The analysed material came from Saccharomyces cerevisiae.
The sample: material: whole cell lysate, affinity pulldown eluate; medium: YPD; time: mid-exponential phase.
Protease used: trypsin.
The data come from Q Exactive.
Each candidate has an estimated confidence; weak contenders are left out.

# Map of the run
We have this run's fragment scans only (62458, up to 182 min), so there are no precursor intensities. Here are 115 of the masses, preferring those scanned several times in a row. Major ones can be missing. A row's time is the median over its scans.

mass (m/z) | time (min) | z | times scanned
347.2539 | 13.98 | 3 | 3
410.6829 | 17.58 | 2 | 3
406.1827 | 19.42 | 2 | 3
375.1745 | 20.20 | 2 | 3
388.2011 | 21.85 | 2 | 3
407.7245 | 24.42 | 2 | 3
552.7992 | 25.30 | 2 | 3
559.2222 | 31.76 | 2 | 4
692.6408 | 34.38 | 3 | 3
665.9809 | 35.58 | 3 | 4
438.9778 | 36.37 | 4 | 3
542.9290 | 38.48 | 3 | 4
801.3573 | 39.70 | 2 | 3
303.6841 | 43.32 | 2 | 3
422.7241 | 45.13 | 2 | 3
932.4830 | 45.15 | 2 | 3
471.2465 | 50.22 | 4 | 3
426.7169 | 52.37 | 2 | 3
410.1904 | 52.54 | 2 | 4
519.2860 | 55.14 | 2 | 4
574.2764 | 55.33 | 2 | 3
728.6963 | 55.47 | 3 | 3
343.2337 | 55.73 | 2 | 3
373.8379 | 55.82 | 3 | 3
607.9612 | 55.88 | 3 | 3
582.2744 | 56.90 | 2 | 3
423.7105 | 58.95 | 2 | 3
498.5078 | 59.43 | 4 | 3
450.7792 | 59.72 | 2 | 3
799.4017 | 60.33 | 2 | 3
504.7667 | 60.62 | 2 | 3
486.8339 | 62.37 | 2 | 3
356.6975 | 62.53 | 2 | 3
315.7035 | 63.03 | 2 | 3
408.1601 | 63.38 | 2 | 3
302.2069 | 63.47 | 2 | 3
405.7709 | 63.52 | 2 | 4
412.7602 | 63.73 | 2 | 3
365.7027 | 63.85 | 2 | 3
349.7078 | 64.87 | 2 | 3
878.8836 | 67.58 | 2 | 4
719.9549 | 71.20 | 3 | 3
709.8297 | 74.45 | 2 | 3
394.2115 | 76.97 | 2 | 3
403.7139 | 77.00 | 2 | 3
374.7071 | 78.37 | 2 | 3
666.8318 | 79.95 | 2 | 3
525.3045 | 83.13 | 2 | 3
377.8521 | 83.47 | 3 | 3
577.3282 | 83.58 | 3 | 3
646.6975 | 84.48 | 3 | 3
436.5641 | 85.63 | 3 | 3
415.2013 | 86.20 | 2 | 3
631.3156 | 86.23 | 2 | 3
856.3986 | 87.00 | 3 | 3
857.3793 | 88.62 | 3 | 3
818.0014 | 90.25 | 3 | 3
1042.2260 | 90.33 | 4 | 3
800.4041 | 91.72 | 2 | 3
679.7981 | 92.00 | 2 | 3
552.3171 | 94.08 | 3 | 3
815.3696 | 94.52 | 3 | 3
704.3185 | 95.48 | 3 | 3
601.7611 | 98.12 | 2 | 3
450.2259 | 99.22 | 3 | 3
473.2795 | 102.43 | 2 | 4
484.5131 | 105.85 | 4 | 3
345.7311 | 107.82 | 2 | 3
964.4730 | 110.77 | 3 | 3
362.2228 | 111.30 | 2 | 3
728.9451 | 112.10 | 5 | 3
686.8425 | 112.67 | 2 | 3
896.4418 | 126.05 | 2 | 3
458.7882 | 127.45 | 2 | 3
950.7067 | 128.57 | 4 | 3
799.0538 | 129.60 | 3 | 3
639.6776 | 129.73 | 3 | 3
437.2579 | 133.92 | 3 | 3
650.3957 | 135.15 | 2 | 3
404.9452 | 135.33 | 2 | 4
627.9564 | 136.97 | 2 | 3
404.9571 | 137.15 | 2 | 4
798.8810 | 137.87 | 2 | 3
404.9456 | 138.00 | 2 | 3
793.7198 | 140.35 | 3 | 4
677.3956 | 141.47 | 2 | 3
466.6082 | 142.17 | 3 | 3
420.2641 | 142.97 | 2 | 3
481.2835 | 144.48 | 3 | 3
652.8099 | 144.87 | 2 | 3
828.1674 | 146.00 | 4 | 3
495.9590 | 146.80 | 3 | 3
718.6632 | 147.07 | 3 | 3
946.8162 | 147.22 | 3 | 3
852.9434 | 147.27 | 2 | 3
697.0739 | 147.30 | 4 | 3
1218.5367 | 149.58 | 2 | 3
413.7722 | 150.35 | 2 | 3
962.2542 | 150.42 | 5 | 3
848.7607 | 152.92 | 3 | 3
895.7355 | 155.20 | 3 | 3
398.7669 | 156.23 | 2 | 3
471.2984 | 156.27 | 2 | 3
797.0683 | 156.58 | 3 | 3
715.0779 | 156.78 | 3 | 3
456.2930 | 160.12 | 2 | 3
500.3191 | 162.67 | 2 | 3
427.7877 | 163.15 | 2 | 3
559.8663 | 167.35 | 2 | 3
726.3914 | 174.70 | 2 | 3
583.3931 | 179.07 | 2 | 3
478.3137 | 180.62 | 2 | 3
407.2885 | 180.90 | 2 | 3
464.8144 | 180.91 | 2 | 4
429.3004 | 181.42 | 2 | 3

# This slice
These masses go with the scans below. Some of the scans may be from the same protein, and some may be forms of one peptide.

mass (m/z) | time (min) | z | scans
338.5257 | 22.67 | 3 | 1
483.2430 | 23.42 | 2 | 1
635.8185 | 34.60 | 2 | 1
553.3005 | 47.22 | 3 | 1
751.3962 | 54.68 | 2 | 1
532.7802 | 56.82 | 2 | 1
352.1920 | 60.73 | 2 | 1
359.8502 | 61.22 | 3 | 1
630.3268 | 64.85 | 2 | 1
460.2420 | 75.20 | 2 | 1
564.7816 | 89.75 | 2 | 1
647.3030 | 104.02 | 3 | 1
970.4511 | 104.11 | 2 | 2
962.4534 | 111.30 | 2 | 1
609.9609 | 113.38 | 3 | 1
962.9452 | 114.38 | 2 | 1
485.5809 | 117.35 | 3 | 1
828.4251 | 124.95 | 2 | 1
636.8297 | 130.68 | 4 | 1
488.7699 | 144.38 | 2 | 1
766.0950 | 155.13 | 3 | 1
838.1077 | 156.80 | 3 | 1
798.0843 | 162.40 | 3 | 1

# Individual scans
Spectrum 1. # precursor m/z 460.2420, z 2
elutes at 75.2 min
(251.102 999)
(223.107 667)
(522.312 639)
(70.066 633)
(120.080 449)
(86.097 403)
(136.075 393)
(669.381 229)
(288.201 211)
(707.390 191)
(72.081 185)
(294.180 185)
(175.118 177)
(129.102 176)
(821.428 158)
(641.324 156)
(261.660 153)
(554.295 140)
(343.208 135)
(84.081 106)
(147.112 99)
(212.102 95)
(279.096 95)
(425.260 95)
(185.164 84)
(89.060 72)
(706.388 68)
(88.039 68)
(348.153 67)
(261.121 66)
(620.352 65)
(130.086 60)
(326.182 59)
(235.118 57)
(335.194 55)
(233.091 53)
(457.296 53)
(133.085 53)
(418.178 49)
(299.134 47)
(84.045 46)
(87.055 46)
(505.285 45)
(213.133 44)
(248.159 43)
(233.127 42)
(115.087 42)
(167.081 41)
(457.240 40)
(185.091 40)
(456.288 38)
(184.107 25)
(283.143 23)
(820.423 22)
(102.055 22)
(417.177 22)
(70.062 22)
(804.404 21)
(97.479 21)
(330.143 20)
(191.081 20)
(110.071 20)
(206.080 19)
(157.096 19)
Explained peaks:
| m/z | ion |
|---|---|
| 70.066 | imm. P |
| 86.097 | imm. L/I |
| 110.071 | imm. H |
| 120.080 | imm. F |
| 136.075 | imm. Y |
| 175.118 | y1 |
| 223.107 | a2 |
| 233.091 | b2-H2O |
| 235.118 | PH internal |
| 251.102 | b2 |
| 261.660 | y4++ |
| 288.201 | y2 |
| 335.194 | y5++ |
| 425.260 | y3 |
| 505.285 | y4-NH3 |
| 522.312 | y4 |
| 669.381 | y5 |
Peptide call: SYFPHLR
Reliability: 99%
Source protein: Vitamin H transporter (VHT1, P53241)

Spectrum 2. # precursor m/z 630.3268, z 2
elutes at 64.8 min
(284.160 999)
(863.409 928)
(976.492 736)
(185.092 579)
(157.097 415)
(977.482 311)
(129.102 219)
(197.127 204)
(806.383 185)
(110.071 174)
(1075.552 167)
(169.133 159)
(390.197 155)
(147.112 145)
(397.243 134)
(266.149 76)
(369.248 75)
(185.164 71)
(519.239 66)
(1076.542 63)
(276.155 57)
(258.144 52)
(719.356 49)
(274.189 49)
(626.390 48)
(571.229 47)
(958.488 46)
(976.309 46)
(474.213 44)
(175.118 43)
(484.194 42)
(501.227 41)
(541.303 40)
Explained peaks:
| m/z | ion |
|---|---|
| 129.102 | y1-H2O |
| 147.112 | y1 |
| 157.097 | a2 |
| 169.133 | PV-CO internal |
| 185.092 | b2 |
| 197.127 | PV internal |
| 258.144 | y2-H2O |
| 266.149 | b3-H2O |
| 276.155 | y2 |
| 284.160 | b3 |
| 369.248 | a4 |
| 390.197 | y3 |
| 397.243 | b4 |
| 501.227 | y4-H2O |
| 519.239 | y4 |
| 719.356 | y6 |
| 806.383 | y7 |
| 863.409 | y8 |
| 958.488 | y9-H2O |
| 976.492 | y9 |
| 1075.552 | y10 |
Peptide call: SPVIGSSLENEK
Reliability: 99%
Source protein: Purine-cytosine permease FCY2 (FCY2, P17064)

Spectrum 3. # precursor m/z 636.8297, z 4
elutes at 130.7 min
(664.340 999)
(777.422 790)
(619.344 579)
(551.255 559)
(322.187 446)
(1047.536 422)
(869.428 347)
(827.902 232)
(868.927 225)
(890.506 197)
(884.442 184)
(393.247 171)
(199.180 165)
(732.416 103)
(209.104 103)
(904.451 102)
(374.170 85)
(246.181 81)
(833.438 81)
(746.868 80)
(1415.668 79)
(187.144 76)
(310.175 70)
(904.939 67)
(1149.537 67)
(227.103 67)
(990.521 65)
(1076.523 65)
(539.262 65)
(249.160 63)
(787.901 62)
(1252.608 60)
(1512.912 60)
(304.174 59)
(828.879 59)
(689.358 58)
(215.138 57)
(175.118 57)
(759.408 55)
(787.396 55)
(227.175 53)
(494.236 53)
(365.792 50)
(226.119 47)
Explained peaks:
| m/z | ion |
|---|---|
| 199.180 | II-CO internal |
| 209.104 | b2 |
| 227.103 | PE internal |
| 227.175 | II internal |
| 246.181 | y2 |
| 304.174 | b3-H2O |
| 310.175 | y5++ |
| 322.187 | b3 |
| 374.170 | PEF internal |
| 393.247 | y3 |
| 494.236 | b5 |
| 551.255 | b6 |
| 619.344 | y5 |
| 664.340 | b7 |
| 759.408 | b8-H2O |
| 777.422 | b8 |
| 827.902 | y14++ |
| 884.442 | y15++ |
| 890.506 | b9 |
| 990.521 | y8 |
| 1047.536 | y9 |
| 1076.523 | b20++ |
Peptide call: HALGN(+0.98)GIILYDSNKGEELPEFVK
Reliability: 95%
Source protein: Vitamin H transporter (VHT1, P53241)

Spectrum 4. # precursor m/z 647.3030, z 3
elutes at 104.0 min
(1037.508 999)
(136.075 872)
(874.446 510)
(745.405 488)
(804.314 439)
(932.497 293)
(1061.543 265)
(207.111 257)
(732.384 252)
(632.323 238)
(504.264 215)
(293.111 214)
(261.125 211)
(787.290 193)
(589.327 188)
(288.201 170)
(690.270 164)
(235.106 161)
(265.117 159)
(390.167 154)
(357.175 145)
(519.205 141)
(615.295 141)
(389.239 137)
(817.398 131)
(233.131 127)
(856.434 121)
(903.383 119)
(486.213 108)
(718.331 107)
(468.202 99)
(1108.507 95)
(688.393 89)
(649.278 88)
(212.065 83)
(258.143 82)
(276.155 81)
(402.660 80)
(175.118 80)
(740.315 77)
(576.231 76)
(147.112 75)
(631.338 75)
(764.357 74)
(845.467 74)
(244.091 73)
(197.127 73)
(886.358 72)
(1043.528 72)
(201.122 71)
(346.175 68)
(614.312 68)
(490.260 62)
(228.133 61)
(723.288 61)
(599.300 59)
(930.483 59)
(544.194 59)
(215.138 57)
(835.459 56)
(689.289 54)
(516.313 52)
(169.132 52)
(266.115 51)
Explained peaks:
| m/z | ion |
|---|---|
| 136.075 | imm. Y |
| 147.112 | y1 |
| 197.127 | b2-CH4SO |
| 233.131 | a2 |
| 244.091 | QD internal |
| 258.143 | y2-H2O |
| 261.125 | b2 |
| 265.117 | YE-CO internal |
| 276.155 | y2 |
| 293.111 | YE internal |
| 357.175 | IQD internal |
| 389.239 | y3 |
| 390.167 | b3 |
| 486.213 | EIQD internal |
| 504.264 | y4 |
| 519.205 | b4 |
| 576.231 | b5 |
| 614.312 | y5-H2O |
| 615.295 | y5-NH3 |
| 632.323 | y5 |
| 690.270 | b6 |
| 740.315 | b7-CH4SO |
| 745.405 | y6 |
| 787.290 | b7-NH3 |
| 804.314 | b7 |
| 856.434 | y7-H2O |
| 874.446 | y7 |
| 886.358 | b8-NH3 |
| 903.383 | b8 |
| 1037.508 | y8 |
Peptide call: M(+15.99)LEEGNNVYEIQDLEK
Reliability: 99%
Source protein: Purine-cytosine permease FCY2 (FCY2, P17064)

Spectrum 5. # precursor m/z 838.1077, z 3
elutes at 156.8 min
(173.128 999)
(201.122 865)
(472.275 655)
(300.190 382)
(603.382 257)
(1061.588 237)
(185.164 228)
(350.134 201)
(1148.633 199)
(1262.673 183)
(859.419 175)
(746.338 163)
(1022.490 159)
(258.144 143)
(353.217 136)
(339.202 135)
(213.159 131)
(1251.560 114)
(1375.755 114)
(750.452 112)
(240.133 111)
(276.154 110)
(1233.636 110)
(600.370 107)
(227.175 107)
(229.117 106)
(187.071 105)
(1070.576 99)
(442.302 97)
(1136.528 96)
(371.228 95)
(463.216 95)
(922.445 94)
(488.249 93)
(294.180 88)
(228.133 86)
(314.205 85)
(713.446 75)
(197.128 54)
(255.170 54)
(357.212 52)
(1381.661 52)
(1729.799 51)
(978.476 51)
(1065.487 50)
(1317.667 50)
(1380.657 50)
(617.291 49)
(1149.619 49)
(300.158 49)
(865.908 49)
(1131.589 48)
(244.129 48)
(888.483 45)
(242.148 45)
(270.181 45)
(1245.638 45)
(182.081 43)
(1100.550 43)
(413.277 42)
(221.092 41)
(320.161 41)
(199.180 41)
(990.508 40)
Explained peaks:
| m/z | ion |
|---|---|
| 173.128 | a2 |
| 197.128 | PV internal |
| 199.180 | IL-CO internal |
| 201.122 | b2 |
| 227.175 | IL internal |
| 229.117 | LD internal |
| 244.129 | GVS internal |
| 258.144 | y2-H2O |
| 270.181 | LGV internal |
| 276.154 | y2 |
| 300.190 | VSI internal |
| 314.205 | b3 |
| 350.134 | DSF internal |
| 353.217 | b4-H2O |
| 357.212 | y3-H2O |
| 371.228 | b4 |
| 463.216 | LDSF internal |
| 472.275 | y4 |
| 600.370 | y5 |
| 713.446 | y6 |
| 978.476 | y16++ |
| 1070.576 | y9 |
| 1233.636 | y10 |
| 1380.657 | y11 |
| 1381.661 | y11 13C |
| 1729.799 | y14 |
Peptide call: SILGVSILDSFM(+15.99)YNQDLKPVEK
Reliability: 99%
Source protein: Uracil permease (FUR4, P05316)

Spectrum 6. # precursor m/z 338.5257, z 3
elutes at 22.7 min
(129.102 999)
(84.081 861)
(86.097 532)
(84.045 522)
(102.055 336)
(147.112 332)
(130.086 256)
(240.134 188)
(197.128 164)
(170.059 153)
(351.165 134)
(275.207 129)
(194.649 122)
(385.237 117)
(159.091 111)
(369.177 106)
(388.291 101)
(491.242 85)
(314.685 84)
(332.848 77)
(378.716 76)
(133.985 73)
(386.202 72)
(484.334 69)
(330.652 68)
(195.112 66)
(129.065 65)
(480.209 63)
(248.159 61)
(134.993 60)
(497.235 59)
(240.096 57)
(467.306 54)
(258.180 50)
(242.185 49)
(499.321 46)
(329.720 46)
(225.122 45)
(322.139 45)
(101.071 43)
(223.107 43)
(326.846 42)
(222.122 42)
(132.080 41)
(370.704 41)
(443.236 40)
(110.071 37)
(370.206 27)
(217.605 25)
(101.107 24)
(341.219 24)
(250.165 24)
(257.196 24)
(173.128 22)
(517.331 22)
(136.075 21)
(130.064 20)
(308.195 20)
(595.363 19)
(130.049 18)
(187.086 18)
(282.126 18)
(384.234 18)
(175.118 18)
Explained peaks:
| m/z | ion |
|---|---|
| 84.045 | a1 |
| 84.081 | imm. K-NH3 |
| 86.097 | imm. L/I |
| 101.071 | imm. Q |
| 101.107 | imm. K |
| 102.055 | imm. E |
| 129.102 | y1-H2O |
| 130.086 | y1-NH3 |
| 147.112 | y1 |
| 194.649 | y3++ |
| 222.122 | b2-H2O |
| 223.107 | b2-NH3 |
| 240.134 | b2 |
| 242.185 | LK internal |
| 250.165 | y4-H2O++ |
| 257.196 | y2-H2O |
| 258.180 | y2-NH3 |
| 275.207 | y2 |
| 314.685 | y5-NH3++ |
| 332.848 | p-NH3+++ |
| 351.165 | b3-H2O |
| 369.177 | b3 |
| 378.716 | y6-H2O++ |
| 386.202 | KEQ internal |
| 388.291 | y3 |
| 480.209 | b4-NH3 |
| 497.235 | b4 |
| 499.321 | y4-H2O |
| 517.331 | y4 |
Peptide call: (-17.03)-QKEQELKK
Reliability: 99%
Source protein: Asparagine--tRNA ligase, cytoplasmic (DED81, P38707)

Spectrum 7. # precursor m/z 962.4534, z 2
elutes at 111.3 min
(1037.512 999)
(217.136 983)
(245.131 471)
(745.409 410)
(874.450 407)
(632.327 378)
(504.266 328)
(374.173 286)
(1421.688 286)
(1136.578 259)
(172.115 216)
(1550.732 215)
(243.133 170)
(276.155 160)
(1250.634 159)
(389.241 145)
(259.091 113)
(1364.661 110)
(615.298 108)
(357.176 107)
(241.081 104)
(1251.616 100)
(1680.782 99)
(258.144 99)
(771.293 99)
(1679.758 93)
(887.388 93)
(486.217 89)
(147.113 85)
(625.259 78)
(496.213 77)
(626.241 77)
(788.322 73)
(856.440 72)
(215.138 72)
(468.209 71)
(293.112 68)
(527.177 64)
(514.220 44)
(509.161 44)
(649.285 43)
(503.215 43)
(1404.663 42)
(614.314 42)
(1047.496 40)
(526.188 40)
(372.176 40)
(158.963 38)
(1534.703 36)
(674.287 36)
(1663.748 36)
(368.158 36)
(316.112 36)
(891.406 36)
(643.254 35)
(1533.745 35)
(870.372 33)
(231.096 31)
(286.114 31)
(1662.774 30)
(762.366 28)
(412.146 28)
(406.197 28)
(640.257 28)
Relative to scan 4, the neutral mass is about 15.99 Da lighter. Recurring here: scan 4's y1, y2, y3, y4, y5, y6, y7 and y8. Shifted by that mass: that scan's b2 to 245.131, b3 to 374.173, b4 to 503.215, b6 to 674.287, b7 to 788.322.
Explained peaks:
| m/z | ion |
|---|---|
| 147.113 | y1 |
| 215.138 | LE-CO internal |
| 217.136 | a2 |
| 231.096 | EE-CO internal |
| 241.081 | EE-H2O internal |
| 243.133 | LE internal |
| 245.131 | b2 |
| 258.144 | y2-H2O |
| 259.091 | EE internal |
| 276.155 | y2 |
| 286.114 | GNN internal |
| 293.112 | YE internal |
| 316.112 | EEG internal |
| 357.176 | IQD internal |
| 372.176 | LEE internal |
| 374.173 | b3 |
| 389.241 | y3 |
| 406.197 | YEI internal |
| 486.217 | EIQD internal |
| 503.215 | b4 |
| 504.266 | y4 |
| 614.314 | y5-H2O |
| 615.298 | y5-NH3 |
| 632.327 | y5 |
| 674.287 | b6 |
| 745.409 | y6 |
| 771.293 | b7-NH3 |
| 788.322 | b7 |
| 856.440 | y7-H2O |
| 870.372 | b8-NH3 |
| 874.450 | y7 |
| 887.388 | b8 |
| 1037.512 | y8 |
| 1136.578 | y9 |
| 1250.634 | y10 |
| 1364.661 | y11 |
| 1404.663 | y12-NH3 |
| 1421.688 | y12 |
| 1550.732 | y13 |
| 1679.758 | y14 |
Peptide call: MLEEGNNVYEIQDLEK
Reliability: 99%
Source protein: Purine-cytosine permease FCY2 (FCY2, P17064)

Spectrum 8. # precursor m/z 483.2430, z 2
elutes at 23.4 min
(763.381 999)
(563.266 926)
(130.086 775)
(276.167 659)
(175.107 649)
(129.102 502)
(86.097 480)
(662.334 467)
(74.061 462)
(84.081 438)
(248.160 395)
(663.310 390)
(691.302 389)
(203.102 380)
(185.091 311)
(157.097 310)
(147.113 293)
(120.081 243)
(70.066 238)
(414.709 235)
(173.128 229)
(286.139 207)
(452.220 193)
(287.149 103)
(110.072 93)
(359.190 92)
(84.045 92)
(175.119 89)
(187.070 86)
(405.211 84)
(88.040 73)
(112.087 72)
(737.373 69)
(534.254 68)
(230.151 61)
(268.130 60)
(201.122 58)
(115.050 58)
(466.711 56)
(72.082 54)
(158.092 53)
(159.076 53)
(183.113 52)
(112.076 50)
Explained peaks:
| m/z | ion |
|---|---|
| 72.082 | imm. V |
| 74.061 | a1 |
| 84.045 | imm. E-H2O |
| 84.081 | imm. K-NH3 |
| 129.102 | y1-H2O |
| 130.086 | y1-NH3 |
| 147.113 | y1 |
| 157.097 | VG internal |
| 159.076 | GE-CO internal |
| 173.128 | TV-CO internal |
| 175.107 | a2 |
| 183.113 | TV-H2O internal |
| 185.091 | b2-H2O |
| 187.070 | GE internal |
| 201.122 | TV internal |
| 203.102 | b2 |
| 230.151 | y2-H2O |
| 248.160 | y2 |
| 286.139 | b3-H2O |
| 359.190 | y3-H2O |
| 563.266 | y5 |
| 662.334 | y6 |
| 763.381 | y7 |
Peptide call: TTTVGEETK
Reliability: 99%
Source protein: Copper-transporting ATPase (CCC2, P38995)

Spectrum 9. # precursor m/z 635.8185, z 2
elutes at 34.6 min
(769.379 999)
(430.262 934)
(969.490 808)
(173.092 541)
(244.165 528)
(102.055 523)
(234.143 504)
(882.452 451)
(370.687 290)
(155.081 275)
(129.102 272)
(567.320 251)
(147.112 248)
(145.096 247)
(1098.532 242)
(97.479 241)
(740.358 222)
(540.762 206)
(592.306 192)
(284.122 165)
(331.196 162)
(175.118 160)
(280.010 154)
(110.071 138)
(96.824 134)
Explained peaks:
| m/z | ion |
|---|---|
| 102.055 | imm. E |
| 110.071 | imm. H |
| 129.102 | y1-H2O |
| 145.096 | a2 |
| 147.112 | y1 |
| 155.081 | b2-H2O |
| 173.092 | b2 |
| 234.143 | y2 |
| 284.122 | b3-H2O |
| 430.262 | y4 |
| 540.762 | y10-H2O++ |
| 567.320 | y5 |
| 769.379 | y7 |
| 882.452 | y8 |
| 969.490 | y9 |
| 1098.532 | y10 |
Peptide call: ATESISDHPVSK
Reliability: 99%
Source protein: Copper-transporting ATPase (CCC2, P38995)

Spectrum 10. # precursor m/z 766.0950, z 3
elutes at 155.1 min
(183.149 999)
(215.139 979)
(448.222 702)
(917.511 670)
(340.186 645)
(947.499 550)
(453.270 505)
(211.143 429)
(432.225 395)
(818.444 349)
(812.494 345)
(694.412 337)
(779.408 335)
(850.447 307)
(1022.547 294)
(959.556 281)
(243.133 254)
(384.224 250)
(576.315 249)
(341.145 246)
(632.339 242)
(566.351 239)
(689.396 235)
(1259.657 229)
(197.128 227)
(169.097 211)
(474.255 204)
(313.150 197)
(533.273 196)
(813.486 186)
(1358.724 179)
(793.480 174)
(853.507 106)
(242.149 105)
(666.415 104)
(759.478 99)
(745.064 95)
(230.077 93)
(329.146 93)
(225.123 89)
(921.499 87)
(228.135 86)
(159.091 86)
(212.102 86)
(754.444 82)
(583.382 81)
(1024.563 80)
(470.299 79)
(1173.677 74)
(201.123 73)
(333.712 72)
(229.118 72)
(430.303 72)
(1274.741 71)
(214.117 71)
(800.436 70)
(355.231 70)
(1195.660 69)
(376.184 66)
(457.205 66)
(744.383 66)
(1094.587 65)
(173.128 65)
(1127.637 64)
Explained peaks:
| m/z | ion |
|---|---|
| 215.139 | a2 |
| 225.123 | b2-H2O |
| 243.133 | b2 |
| 329.146 | VND internal |
| 340.186 | b3 |
| 355.231 | LLQ internal |
| 384.224 | y4-CH4SO |
| 448.222 | y4 |
| 453.270 | b4 |
| 457.205 | QVND internal |
| 470.299 | VEIK internal |
| 566.351 | PIELL internal |
| 576.315 | y5 |
| 689.396 | y6 |
| 694.412 | PIELLQ internal |
| 754.444 | y7-CH4SO |
| 800.436 | y14++ |
| 818.444 | y7 |
| 853.507 | y8-CH4SO |
| 917.511 | y8 |
| 921.499 | y16++ |
| 1195.660 | y11-CH4SO |
| 1259.657 | y11 |
| 1358.724 | y12 |
Peptide call: EIPIELLQVNDIVEIKPGM(+15.99)K with an M+2 precursor
Reliability: 95%
Source protein: Copper-transporting ATPase (CCC2, P38995)

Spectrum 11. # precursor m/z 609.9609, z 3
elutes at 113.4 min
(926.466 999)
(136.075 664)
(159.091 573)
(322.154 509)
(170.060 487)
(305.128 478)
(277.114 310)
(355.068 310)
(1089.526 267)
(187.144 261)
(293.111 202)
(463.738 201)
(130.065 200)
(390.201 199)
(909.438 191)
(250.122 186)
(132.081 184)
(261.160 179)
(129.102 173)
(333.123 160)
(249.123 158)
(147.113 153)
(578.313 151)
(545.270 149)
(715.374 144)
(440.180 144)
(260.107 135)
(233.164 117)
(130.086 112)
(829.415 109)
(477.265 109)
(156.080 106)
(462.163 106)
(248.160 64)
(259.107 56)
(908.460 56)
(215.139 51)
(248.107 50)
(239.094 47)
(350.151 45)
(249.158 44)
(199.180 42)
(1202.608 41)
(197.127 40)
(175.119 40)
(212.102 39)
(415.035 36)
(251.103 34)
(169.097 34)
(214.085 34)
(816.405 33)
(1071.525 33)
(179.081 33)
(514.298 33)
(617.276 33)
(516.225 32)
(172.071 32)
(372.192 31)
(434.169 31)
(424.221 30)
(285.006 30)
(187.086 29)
Explained peaks:
| m/z | ion |
|---|---|
| 129.102 | y1-H2O |
| 130.086 | y1-NH3 |
| 136.075 | imm. Y |
| 147.113 | y1 |
| 159.091 | imm. W |
| 212.102 | PN internal |
| 233.164 | FL-CO internal |
| 248.160 | y2 |
| 261.160 | FL internal |
| 293.111 | YE internal |
| 322.154 | a2 |
| 350.151 | b2 |
| 372.192 | EFL-H2O internal |
| 390.201 | EFL internal |
| 424.221 | FLY internal |
| 440.180 | YEF internal |
| 463.738 | y8++ |
| 477.265 | y4 |
| 545.270 | y9++ |
| 578.313 | y5 |
| 617.276 | b9-NH3++ |
| 715.374 | y6 |
| 829.415 | y7 |
| 908.460 | y8-H2O |
| 909.438 | y8-NH3 |
| 926.466 | y8 |
| 1071.525 | y9-H2O |
| 1089.526 | y9 |
| 1202.608 | y10 |
Peptide call: WYEFLYPNHTTQTK
Reliability: 99%
Source protein: Vitamin H transporter (VHT1, P53241)

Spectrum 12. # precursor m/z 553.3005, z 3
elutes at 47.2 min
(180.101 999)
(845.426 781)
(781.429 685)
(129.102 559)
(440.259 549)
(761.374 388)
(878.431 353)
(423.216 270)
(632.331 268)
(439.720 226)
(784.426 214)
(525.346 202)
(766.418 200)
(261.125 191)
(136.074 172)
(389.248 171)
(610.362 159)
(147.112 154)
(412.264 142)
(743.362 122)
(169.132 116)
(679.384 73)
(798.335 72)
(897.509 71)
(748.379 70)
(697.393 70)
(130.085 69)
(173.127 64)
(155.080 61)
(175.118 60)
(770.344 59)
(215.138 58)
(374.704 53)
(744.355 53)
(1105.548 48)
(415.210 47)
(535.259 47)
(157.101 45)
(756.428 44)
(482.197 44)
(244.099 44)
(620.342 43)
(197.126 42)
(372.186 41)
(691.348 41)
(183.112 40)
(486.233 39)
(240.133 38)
Explained peaks:
| m/z | ion |
|---|---|
| 129.102 | y1-H2O |
| 130.085 | y1-NH3 |
| 147.112 | y1 |
| 372.186 | y5-H2O++ |
| 389.248 | y2 |
| 412.264 | a4 |
| 440.259 | b4 |
| 610.362 | b6 |
| 632.331 | y4 |
| 679.384 | b7-H2O |
| 697.393 | b7 |
| 743.362 | y5-H2O |
| 756.428 | a8 |
| 761.374 | y5 |
| 766.418 | b8-H2O |
| 784.426 | b8 |
| 897.509 | b9 |
| 1105.548 | y9 |
Peptide call: RSPVIGSSLENEK(+114.04)K
Reliability: 90%
Source protein: Purine-cytosine permease FCY2 (FCY2, P17064)

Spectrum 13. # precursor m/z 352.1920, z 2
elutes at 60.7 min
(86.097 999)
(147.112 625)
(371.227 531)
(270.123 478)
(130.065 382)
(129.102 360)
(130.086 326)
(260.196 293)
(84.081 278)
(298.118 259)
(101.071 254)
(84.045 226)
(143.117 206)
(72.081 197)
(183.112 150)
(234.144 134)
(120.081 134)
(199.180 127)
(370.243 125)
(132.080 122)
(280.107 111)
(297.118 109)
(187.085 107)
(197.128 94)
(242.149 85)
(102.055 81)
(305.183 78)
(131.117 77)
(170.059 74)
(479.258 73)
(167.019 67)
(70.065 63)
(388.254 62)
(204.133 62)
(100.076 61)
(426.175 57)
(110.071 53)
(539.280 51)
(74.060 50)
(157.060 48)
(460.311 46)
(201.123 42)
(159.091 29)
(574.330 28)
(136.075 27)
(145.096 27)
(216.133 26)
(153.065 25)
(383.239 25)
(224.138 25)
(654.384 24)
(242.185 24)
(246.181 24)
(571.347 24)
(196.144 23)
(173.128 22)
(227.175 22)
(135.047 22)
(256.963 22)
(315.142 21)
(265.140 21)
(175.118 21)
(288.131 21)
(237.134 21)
Explained peaks: nothing assigned
Peptide call: unidentified

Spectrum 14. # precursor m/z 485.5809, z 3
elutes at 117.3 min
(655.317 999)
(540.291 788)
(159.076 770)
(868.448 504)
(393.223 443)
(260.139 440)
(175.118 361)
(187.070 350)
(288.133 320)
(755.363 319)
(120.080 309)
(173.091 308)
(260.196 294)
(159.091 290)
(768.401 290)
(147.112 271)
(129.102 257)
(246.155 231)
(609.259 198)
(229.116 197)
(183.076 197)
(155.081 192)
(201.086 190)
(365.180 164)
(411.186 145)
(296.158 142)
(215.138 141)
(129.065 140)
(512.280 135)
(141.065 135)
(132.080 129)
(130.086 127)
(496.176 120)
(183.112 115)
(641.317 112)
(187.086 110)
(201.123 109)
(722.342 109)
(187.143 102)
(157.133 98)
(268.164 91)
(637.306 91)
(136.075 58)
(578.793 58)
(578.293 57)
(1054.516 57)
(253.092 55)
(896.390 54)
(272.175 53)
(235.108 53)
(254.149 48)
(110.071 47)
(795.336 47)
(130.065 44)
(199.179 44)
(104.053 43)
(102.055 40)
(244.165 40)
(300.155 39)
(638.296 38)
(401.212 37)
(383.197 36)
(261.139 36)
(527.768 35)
Explained peaks:
| m/z | ion |
|---|---|
| 102.055 | imm. E |
| 110.071 | imm. H |
| 129.102 | y1-H2O |
| 130.086 | y1-NH3 |
| 147.112 | y1 |
| 159.076 | a2 |
| 159.091 | imm. W |
| 187.070 | b2 |
| 260.196 | y2 |
| 300.155 | b3 |
| 496.176 | NEHD internal |
| 512.280 | y4 |
| 527.768 | y8++ |
| 578.293 | y9++ |
| 578.793 | y9++ 13C |
| 641.317 | y5 |
| 755.363 | y6 |
| 868.448 | y7 |
| 1054.516 | y8 |
Peptide call: DAITWLNEHDIK
Reliability: 99%
Source protein: Asparagine--tRNA ligase, cytoplasmic (DED81, P38707)

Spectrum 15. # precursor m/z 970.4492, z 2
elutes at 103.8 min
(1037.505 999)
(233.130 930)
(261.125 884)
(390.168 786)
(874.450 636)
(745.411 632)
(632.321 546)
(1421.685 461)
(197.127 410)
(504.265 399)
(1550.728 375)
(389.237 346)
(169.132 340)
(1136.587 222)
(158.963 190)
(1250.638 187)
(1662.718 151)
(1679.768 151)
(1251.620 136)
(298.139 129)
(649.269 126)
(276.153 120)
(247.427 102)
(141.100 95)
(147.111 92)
Same neutral mass as scan 4, in a different charge state and at about the same time. Shared peaks include that scan's y1, y2, y3, y4, y5, y6, y7 and y8.
Explained peaks:
| m/z | ion |
|---|---|
| 147.111 | y1 |
| 197.127 | b2-CH4SO |
| 233.130 | a2 |
| 261.125 | b2 |
| 276.153 | y2 |
| 389.237 | y3 |
| 390.168 | b3 |
| 504.265 | y4 |
| 632.321 | y5 |
| 745.411 | y6 |
| 874.450 | y7 |
| 1037.505 | y8 |
| 1136.587 | y9 |
| 1421.685 | y12 |
| 1550.728 | y13 |
| 1679.768 | y14 |
Peptide call: M(+15.99)LEEGNNVYEIQDLEK
Reliability: 99%
Source protein: Purine-cytosine permease FCY2 (FCY2, P17064)

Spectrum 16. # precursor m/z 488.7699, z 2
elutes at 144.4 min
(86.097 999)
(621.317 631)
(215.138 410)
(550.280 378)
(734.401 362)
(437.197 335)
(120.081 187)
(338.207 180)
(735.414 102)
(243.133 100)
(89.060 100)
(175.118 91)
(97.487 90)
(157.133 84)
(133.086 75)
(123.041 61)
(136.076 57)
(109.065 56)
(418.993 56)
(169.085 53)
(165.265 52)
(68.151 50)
Explained peaks:
| m/z | ion |
|---|---|
| 86.097 | imm. L/I |
| 175.118 | y1 |
| 215.138 | a2 |
| 243.133 | b2 |
| 338.207 | b3-H2O |
| 437.197 | y3 |
| 550.280 | y4 |
| 621.317 | y5 |
| 734.401 | y6 |
Peptide call: ELLAIC(+45.99)LR
Reliability: 99%
Source protein: 60S ribosomal export protein NMD3 (NMD3, P38861)

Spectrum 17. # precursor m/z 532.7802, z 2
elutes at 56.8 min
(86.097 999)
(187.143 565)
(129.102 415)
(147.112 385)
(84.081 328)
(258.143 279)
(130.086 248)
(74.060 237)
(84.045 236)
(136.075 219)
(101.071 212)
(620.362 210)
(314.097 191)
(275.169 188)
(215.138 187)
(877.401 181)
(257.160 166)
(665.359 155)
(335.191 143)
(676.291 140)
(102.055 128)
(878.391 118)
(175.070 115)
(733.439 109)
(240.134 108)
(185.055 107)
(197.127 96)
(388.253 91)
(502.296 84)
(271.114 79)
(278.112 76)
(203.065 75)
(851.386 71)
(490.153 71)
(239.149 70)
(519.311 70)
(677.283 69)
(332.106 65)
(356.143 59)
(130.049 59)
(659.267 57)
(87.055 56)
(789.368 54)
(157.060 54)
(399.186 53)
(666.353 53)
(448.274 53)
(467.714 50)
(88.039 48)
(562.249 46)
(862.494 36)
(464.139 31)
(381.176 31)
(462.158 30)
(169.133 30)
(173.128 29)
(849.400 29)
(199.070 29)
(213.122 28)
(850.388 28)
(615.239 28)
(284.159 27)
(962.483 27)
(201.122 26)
Explained peaks:
| m/z | ion |
|---|---|
| 74.060 | imm. T |
| 84.045 | imm. E-H2O |
| 84.081 | imm. K-NH3 |
| 86.097 | imm. L/I |
| 88.039 | a1 |
| 102.055 | imm. E |
| 129.102 | y1-H2O |
| 130.086 | y1-NH3 |
| 147.112 | y1 |
| 175.070 | a2 |
| 185.055 | b2-H2O |
| 203.065 | b2 |
| 314.097 | b3-H2O |
| 332.106 | b3 |
| 335.191 | y3 |
| 448.274 | y4 |
| 519.311 | y5 |
| 620.362 | y6 |
| 733.439 | y7 |
| 862.494 | y8 |
Peptide call: DSEITAISTK
Reliability: 90%
Source protein: Copper-transporting ATPase (CCC2, P38995)

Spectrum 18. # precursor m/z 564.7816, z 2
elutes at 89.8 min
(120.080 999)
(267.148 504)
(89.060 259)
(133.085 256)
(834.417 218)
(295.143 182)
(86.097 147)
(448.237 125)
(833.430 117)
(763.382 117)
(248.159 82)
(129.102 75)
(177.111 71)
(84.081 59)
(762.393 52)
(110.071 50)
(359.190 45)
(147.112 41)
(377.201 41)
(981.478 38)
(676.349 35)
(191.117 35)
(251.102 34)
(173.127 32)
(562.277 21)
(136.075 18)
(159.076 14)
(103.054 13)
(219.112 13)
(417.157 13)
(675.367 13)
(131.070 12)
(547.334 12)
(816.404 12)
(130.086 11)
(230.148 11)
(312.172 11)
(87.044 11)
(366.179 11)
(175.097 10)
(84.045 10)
Explained peaks:
| m/z | ion |
|---|---|
| 84.045 | imm. E-H2O |
| 84.081 | imm. K-NH3 |
| 86.097 | imm. L/I |
| 120.080 | imm. F |
| 129.102 | y1-H2O |
| 130.086 | y1-NH3 |
| 147.112 | y1 |
| 159.076 | AS internal |
| 191.117 | FA-CO internal |
| 219.112 | FA internal |
| 230.148 | y2-H2O |
| 248.159 | y2 |
| 267.148 | a2 |
| 295.143 | b2 |
| 359.190 | y3-H2O |
| 366.179 | b3 |
| 377.201 | y3 |
| 417.157 | N(+0.98)AET internal |
| 448.237 | y4 |
| 676.349 | y6 |
| 763.382 | y7 |
| 816.404 | y8-H2O |
| 834.417 | y8 |
| 981.478 | y9 |
Peptide call: FFASLN(+0.98)AETK
Reliability: 80%
Source protein: Purine-cytosine permease FCY2 (FCY2, P17064), if the peptide is right

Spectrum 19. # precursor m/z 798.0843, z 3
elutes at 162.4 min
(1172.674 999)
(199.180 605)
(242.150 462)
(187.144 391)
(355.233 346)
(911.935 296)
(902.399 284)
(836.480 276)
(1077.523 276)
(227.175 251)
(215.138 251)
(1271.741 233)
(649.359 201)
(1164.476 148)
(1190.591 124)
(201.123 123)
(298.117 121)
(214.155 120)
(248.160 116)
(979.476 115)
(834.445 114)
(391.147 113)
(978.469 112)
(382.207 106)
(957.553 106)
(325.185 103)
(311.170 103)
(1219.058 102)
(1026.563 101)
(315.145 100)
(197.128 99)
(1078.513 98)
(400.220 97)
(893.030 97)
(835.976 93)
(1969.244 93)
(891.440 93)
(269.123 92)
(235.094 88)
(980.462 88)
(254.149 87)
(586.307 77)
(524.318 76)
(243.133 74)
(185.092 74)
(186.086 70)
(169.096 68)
Explained peaks:
| m/z | ion |
|---|---|
| 199.180 | a2 |
| 227.175 | b2 |
| 248.160 | y2 |
| 355.233 | b3 |
| 911.935 | y16++ |
| 1077.523 | y9 |
| 1190.591 | y10 |
Peptide call: LIQLTPSVC(+45.99)SIISDVERNETK with an M+1 precursor
Reliability: 90%
Source protein: Copper-transporting ATPase (CCC2, P38995)

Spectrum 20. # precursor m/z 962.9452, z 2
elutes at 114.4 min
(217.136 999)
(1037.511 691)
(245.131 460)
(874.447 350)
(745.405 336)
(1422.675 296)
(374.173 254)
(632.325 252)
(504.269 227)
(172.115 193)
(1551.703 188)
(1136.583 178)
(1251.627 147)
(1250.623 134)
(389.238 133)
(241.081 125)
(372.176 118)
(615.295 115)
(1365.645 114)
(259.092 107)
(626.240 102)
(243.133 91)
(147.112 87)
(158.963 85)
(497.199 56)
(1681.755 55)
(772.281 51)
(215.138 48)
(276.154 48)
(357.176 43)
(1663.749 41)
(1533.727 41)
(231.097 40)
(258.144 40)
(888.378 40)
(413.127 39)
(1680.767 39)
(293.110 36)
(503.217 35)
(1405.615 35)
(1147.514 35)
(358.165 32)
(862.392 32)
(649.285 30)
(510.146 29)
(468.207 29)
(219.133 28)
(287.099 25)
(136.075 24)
Against scan 7, the neutral mass is about 0.98 Da heavier. Recurring here: scan 7's y3, y4, y5, y6, y7, y8, y9 and y10. Moved by the same mass: scan 7's b8 to 888.378, y11 to 1365.645, y12 to 1422.675, y13 to 1551.703, y14 to 1680.767.
Explained peaks:
| m/z | ion |
|---|---|
| 136.075 | imm. Y |
| 147.112 | y1 |
| 215.138 | LE-CO internal |
| 217.136 | a2 |
| 231.097 | EE-CO internal |
| 241.081 | EE-H2O internal |
| 243.133 | LE internal |
| 245.131 | b2 |
| 258.144 | y2-H2O |
| 259.092 | EE internal |
| 276.154 | y2 |
| 287.099 | GN(+0.98)N internal |
| 293.110 | YE internal |
| 357.176 | IQD internal |
| 372.176 | LEE internal |
| 374.173 | b3 |
| 389.238 | y3 |
| 503.217 | b4 |
| 504.269 | y4 |
| 615.295 | y5-NH3 |
| 632.325 | y5 |
| 745.405 | y6 |
| 772.281 | b7-NH3 |
| 874.447 | y7 |
| 888.378 | b8 |
| 1037.511 | y8 |
| 1136.583 | y9 |
| 1250.623 | y10 |
| 1251.627 | y10 13C |
| 1365.645 | y11 |
| 1422.675 | y12 |
| 1551.703 | y13 |
| 1663.749 | y14-NH3 |
| 1680.767 | y14 |
Peptide call: MLEEGN(+0.98)NVYEIQDLEK
Reliability: 95%
Source protein: Purine-cytosine permease FCY2 (FCY2, P17064)

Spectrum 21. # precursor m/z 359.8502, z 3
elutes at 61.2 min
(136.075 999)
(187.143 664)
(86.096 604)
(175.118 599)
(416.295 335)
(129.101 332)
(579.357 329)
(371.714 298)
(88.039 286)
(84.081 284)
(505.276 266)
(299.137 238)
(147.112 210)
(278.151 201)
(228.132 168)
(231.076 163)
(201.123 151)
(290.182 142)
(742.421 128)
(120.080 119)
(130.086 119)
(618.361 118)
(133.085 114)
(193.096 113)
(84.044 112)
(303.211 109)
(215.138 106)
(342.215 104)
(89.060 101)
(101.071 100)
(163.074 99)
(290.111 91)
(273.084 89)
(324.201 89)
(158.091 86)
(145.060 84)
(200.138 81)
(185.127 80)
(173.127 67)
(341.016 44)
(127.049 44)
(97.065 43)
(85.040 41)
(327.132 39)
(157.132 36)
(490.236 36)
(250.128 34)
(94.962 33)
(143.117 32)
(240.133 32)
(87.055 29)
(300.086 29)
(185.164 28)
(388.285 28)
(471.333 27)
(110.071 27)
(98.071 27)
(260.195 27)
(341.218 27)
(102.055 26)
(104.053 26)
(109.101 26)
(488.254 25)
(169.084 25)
Explained peaks:
| m/z | ion |
|---|---|
| 84.081 | imm. K-NH3 |
| 86.096 | imm. L/I |
| 88.039 | a1 |
| 136.075 | imm. Y |
| 145.060 | a2 |
| 158.091 | y1-NH3 |
| 175.118 | y1 |
| 200.138 | y3-NH3++ |
| 290.182 | y4++ |
| 299.137 | YY-CO internal |
| 303.211 | y2 |
| 327.132 | YY internal |
| 371.714 | y5++ |
| 416.295 | y3 |
| 579.357 | y4 |
| 742.421 | y5 |
Peptide call: DGYYYLKR
Reliability: 99%
Source protein: Vitamin H transporter (VHT1, P53241)

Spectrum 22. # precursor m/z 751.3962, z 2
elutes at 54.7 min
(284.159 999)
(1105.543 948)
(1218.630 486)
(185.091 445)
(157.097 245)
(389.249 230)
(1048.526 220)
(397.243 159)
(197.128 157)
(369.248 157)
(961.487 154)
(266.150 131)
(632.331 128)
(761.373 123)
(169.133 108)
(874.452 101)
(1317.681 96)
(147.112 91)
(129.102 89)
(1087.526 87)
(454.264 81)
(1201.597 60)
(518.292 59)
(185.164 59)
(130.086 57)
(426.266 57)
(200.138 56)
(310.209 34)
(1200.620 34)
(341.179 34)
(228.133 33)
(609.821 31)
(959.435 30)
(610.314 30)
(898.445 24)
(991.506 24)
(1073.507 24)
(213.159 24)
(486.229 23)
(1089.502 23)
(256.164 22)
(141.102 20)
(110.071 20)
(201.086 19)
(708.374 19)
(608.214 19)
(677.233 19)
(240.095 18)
Relative to scan 12, this peptide measures about 156.10 Da lighter. Shared peaks include scan 12's y1, y2, y4, y5 and y9. Shifted by that mass: that scan's b4 to 284.159 (b3 here), b6 to 454.264 (b5 here).
Explained peaks:
| m/z | ion |
|---|---|
| 129.102 | y1-H2O |
| 130.086 | y1-NH3 |
| 147.112 | y1 |
| 157.097 | a2 |
| 169.133 | PV-CO internal |
| 185.091 | b2 |
| 185.164 | VI-CO internal |
| 197.128 | PV internal |
| 213.159 | VI internal |
| 256.164 | a3 |
| 266.150 | b3-H2O |
| 284.159 | b3 |
| 310.209 | PVI internal |
| 369.248 | a4 |
| 389.249 | y2 |
| 397.243 | b4 |
| 426.266 | a5 |
| 454.264 | b5 |
| 486.229 | NEK(+114.04) internal |
| 518.292 | y3 |
| 609.821 | y10++ |
| 610.314 | b7-H2O |
| 632.331 | y4 |
| 761.373 | y5 |
| 874.452 | y6 |
| 961.487 | y7 |
| 1048.526 | y8 |
| 1087.526 | y9-H2O |
| 1105.543 | y9 |
| 1200.620 | y10-H2O |
| 1201.597 | y10-NH3 |
| 1218.630 | y10 |
| 1317.681 | y11 |
Peptide call: SPVIGSSLENEK(+114.04)K
Reliability: 90%
Source protein: Purine-cytosine permease FCY2 (FCY2, P17064)

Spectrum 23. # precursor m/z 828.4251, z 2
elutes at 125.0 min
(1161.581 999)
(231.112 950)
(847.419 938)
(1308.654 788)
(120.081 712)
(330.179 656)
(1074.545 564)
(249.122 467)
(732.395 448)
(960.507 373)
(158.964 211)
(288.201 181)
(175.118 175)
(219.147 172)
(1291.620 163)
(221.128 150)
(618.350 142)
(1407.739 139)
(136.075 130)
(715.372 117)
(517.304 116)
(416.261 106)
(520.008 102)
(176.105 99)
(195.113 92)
Explained peaks:
| m/z | ion |
|---|---|
| 120.081 | imm. F |
| 175.118 | y1 |
| 221.128 | a2 |
| 231.112 | b2-H2O |
| 249.122 | b2 |
| 288.201 | y2 |
| 330.179 | b3-H2O |
| 416.261 | y3 |
| 517.304 | y4 |
| 618.350 | y5 |
| 715.372 | y6-NH3 |
| 732.395 | y6 |
| 847.419 | y7 |
| 960.507 | y8 |
| 1074.545 | y9 |
| 1161.581 | y10 |
| 1291.620 | y11-NH3 |
| 1308.654 | y11 |
| 1407.739 | y12 |
Peptide call: FTVFSNLDNTTQLR
Reliability: 99%
Source protein: Copper-transporting ATPase (CCC2, P38995)

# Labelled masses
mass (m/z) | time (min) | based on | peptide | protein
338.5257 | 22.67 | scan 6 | (-17.03)-QKEQELKK | DED81
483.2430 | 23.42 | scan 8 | TTTVGEETK | CCC2
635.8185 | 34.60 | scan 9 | ATESISDHPVSK | CCC2
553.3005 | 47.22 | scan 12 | RSPVIGSSLENEK(+114.04)K | FCY2
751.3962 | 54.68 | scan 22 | SPVIGSSLENEK(+114.04)K | FCY2
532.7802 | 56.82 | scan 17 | DSEITAISTK | CCC2
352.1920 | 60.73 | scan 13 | unknown | -
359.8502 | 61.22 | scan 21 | DGYYYLKR | VHT1
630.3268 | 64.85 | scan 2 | SPVIGSSLENEK | FCY2
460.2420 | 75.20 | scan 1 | SYFPHLR | VHT1
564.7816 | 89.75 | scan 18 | FFASLN(+0.98)AETK (uncertain) | FCY2, if the peptide is right
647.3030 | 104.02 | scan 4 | M(+15.99)LEEGNNVYEIQDLEK | FCY2
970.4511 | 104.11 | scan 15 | M(+15.99)LEEGNNVYEIQDLEK | FCY2
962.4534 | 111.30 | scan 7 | MLEEGNNVYEIQDLEK | FCY2
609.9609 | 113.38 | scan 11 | WYEFLYPNHTTQTK | VHT1
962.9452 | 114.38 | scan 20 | MLEEGN(+0.98)NVYEIQDLEK | FCY2
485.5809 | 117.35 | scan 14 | DAITWLNEHDIK | DED81
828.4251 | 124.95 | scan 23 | FTVFSNLDNTTQLR | CCC2
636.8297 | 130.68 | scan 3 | HALGN(+0.98)GIILYDSNKGEELPEFVK | VHT1
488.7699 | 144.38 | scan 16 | ELLAIC(+45.99)LR | NMD3
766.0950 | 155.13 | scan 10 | EIPIELLQVNDIVEIKPGM(+15.99)K with an M+2 precursor | CCC2
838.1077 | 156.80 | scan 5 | SILGVSILDSFM(+15.99)YNQDLKPVEK | FUR4
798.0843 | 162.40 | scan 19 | LIQLTPSVC(+45.99)SIISDVERNETK with an M+1 precursor | CCC2

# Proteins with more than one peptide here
- Scans 1, 3, 11 and 21: 4 peptides of Vitamin H transporter (VHT1, P53241). These scans cover residues 10-16, 103-116, 555-577 and 584-591 of its 593 residues.
- Scans 2, 4, 7, 12, 15, 20 and 22: 4 peptides of Purine-cytosine permease FCY2 (FCY2, P17064). These scans cover residues 1-30 of its 533 residues. Scan 18 may belong here too.
- Scans 6 and 14: 2 peptides of Asparagine--tRNA ligase, cytoplasmic (DED81, P38707). These scans cover residues 81-88 and 401-412 of its 554 residues.
- Scans 8, 9, 10, 17, 19 and 23: 6 peptides of Copper-transporting ATPase (CCC2, P38995). These scans cover residues 71-80, 230-243, 404-444, 493-501 and 663-674 of its 1004 residues.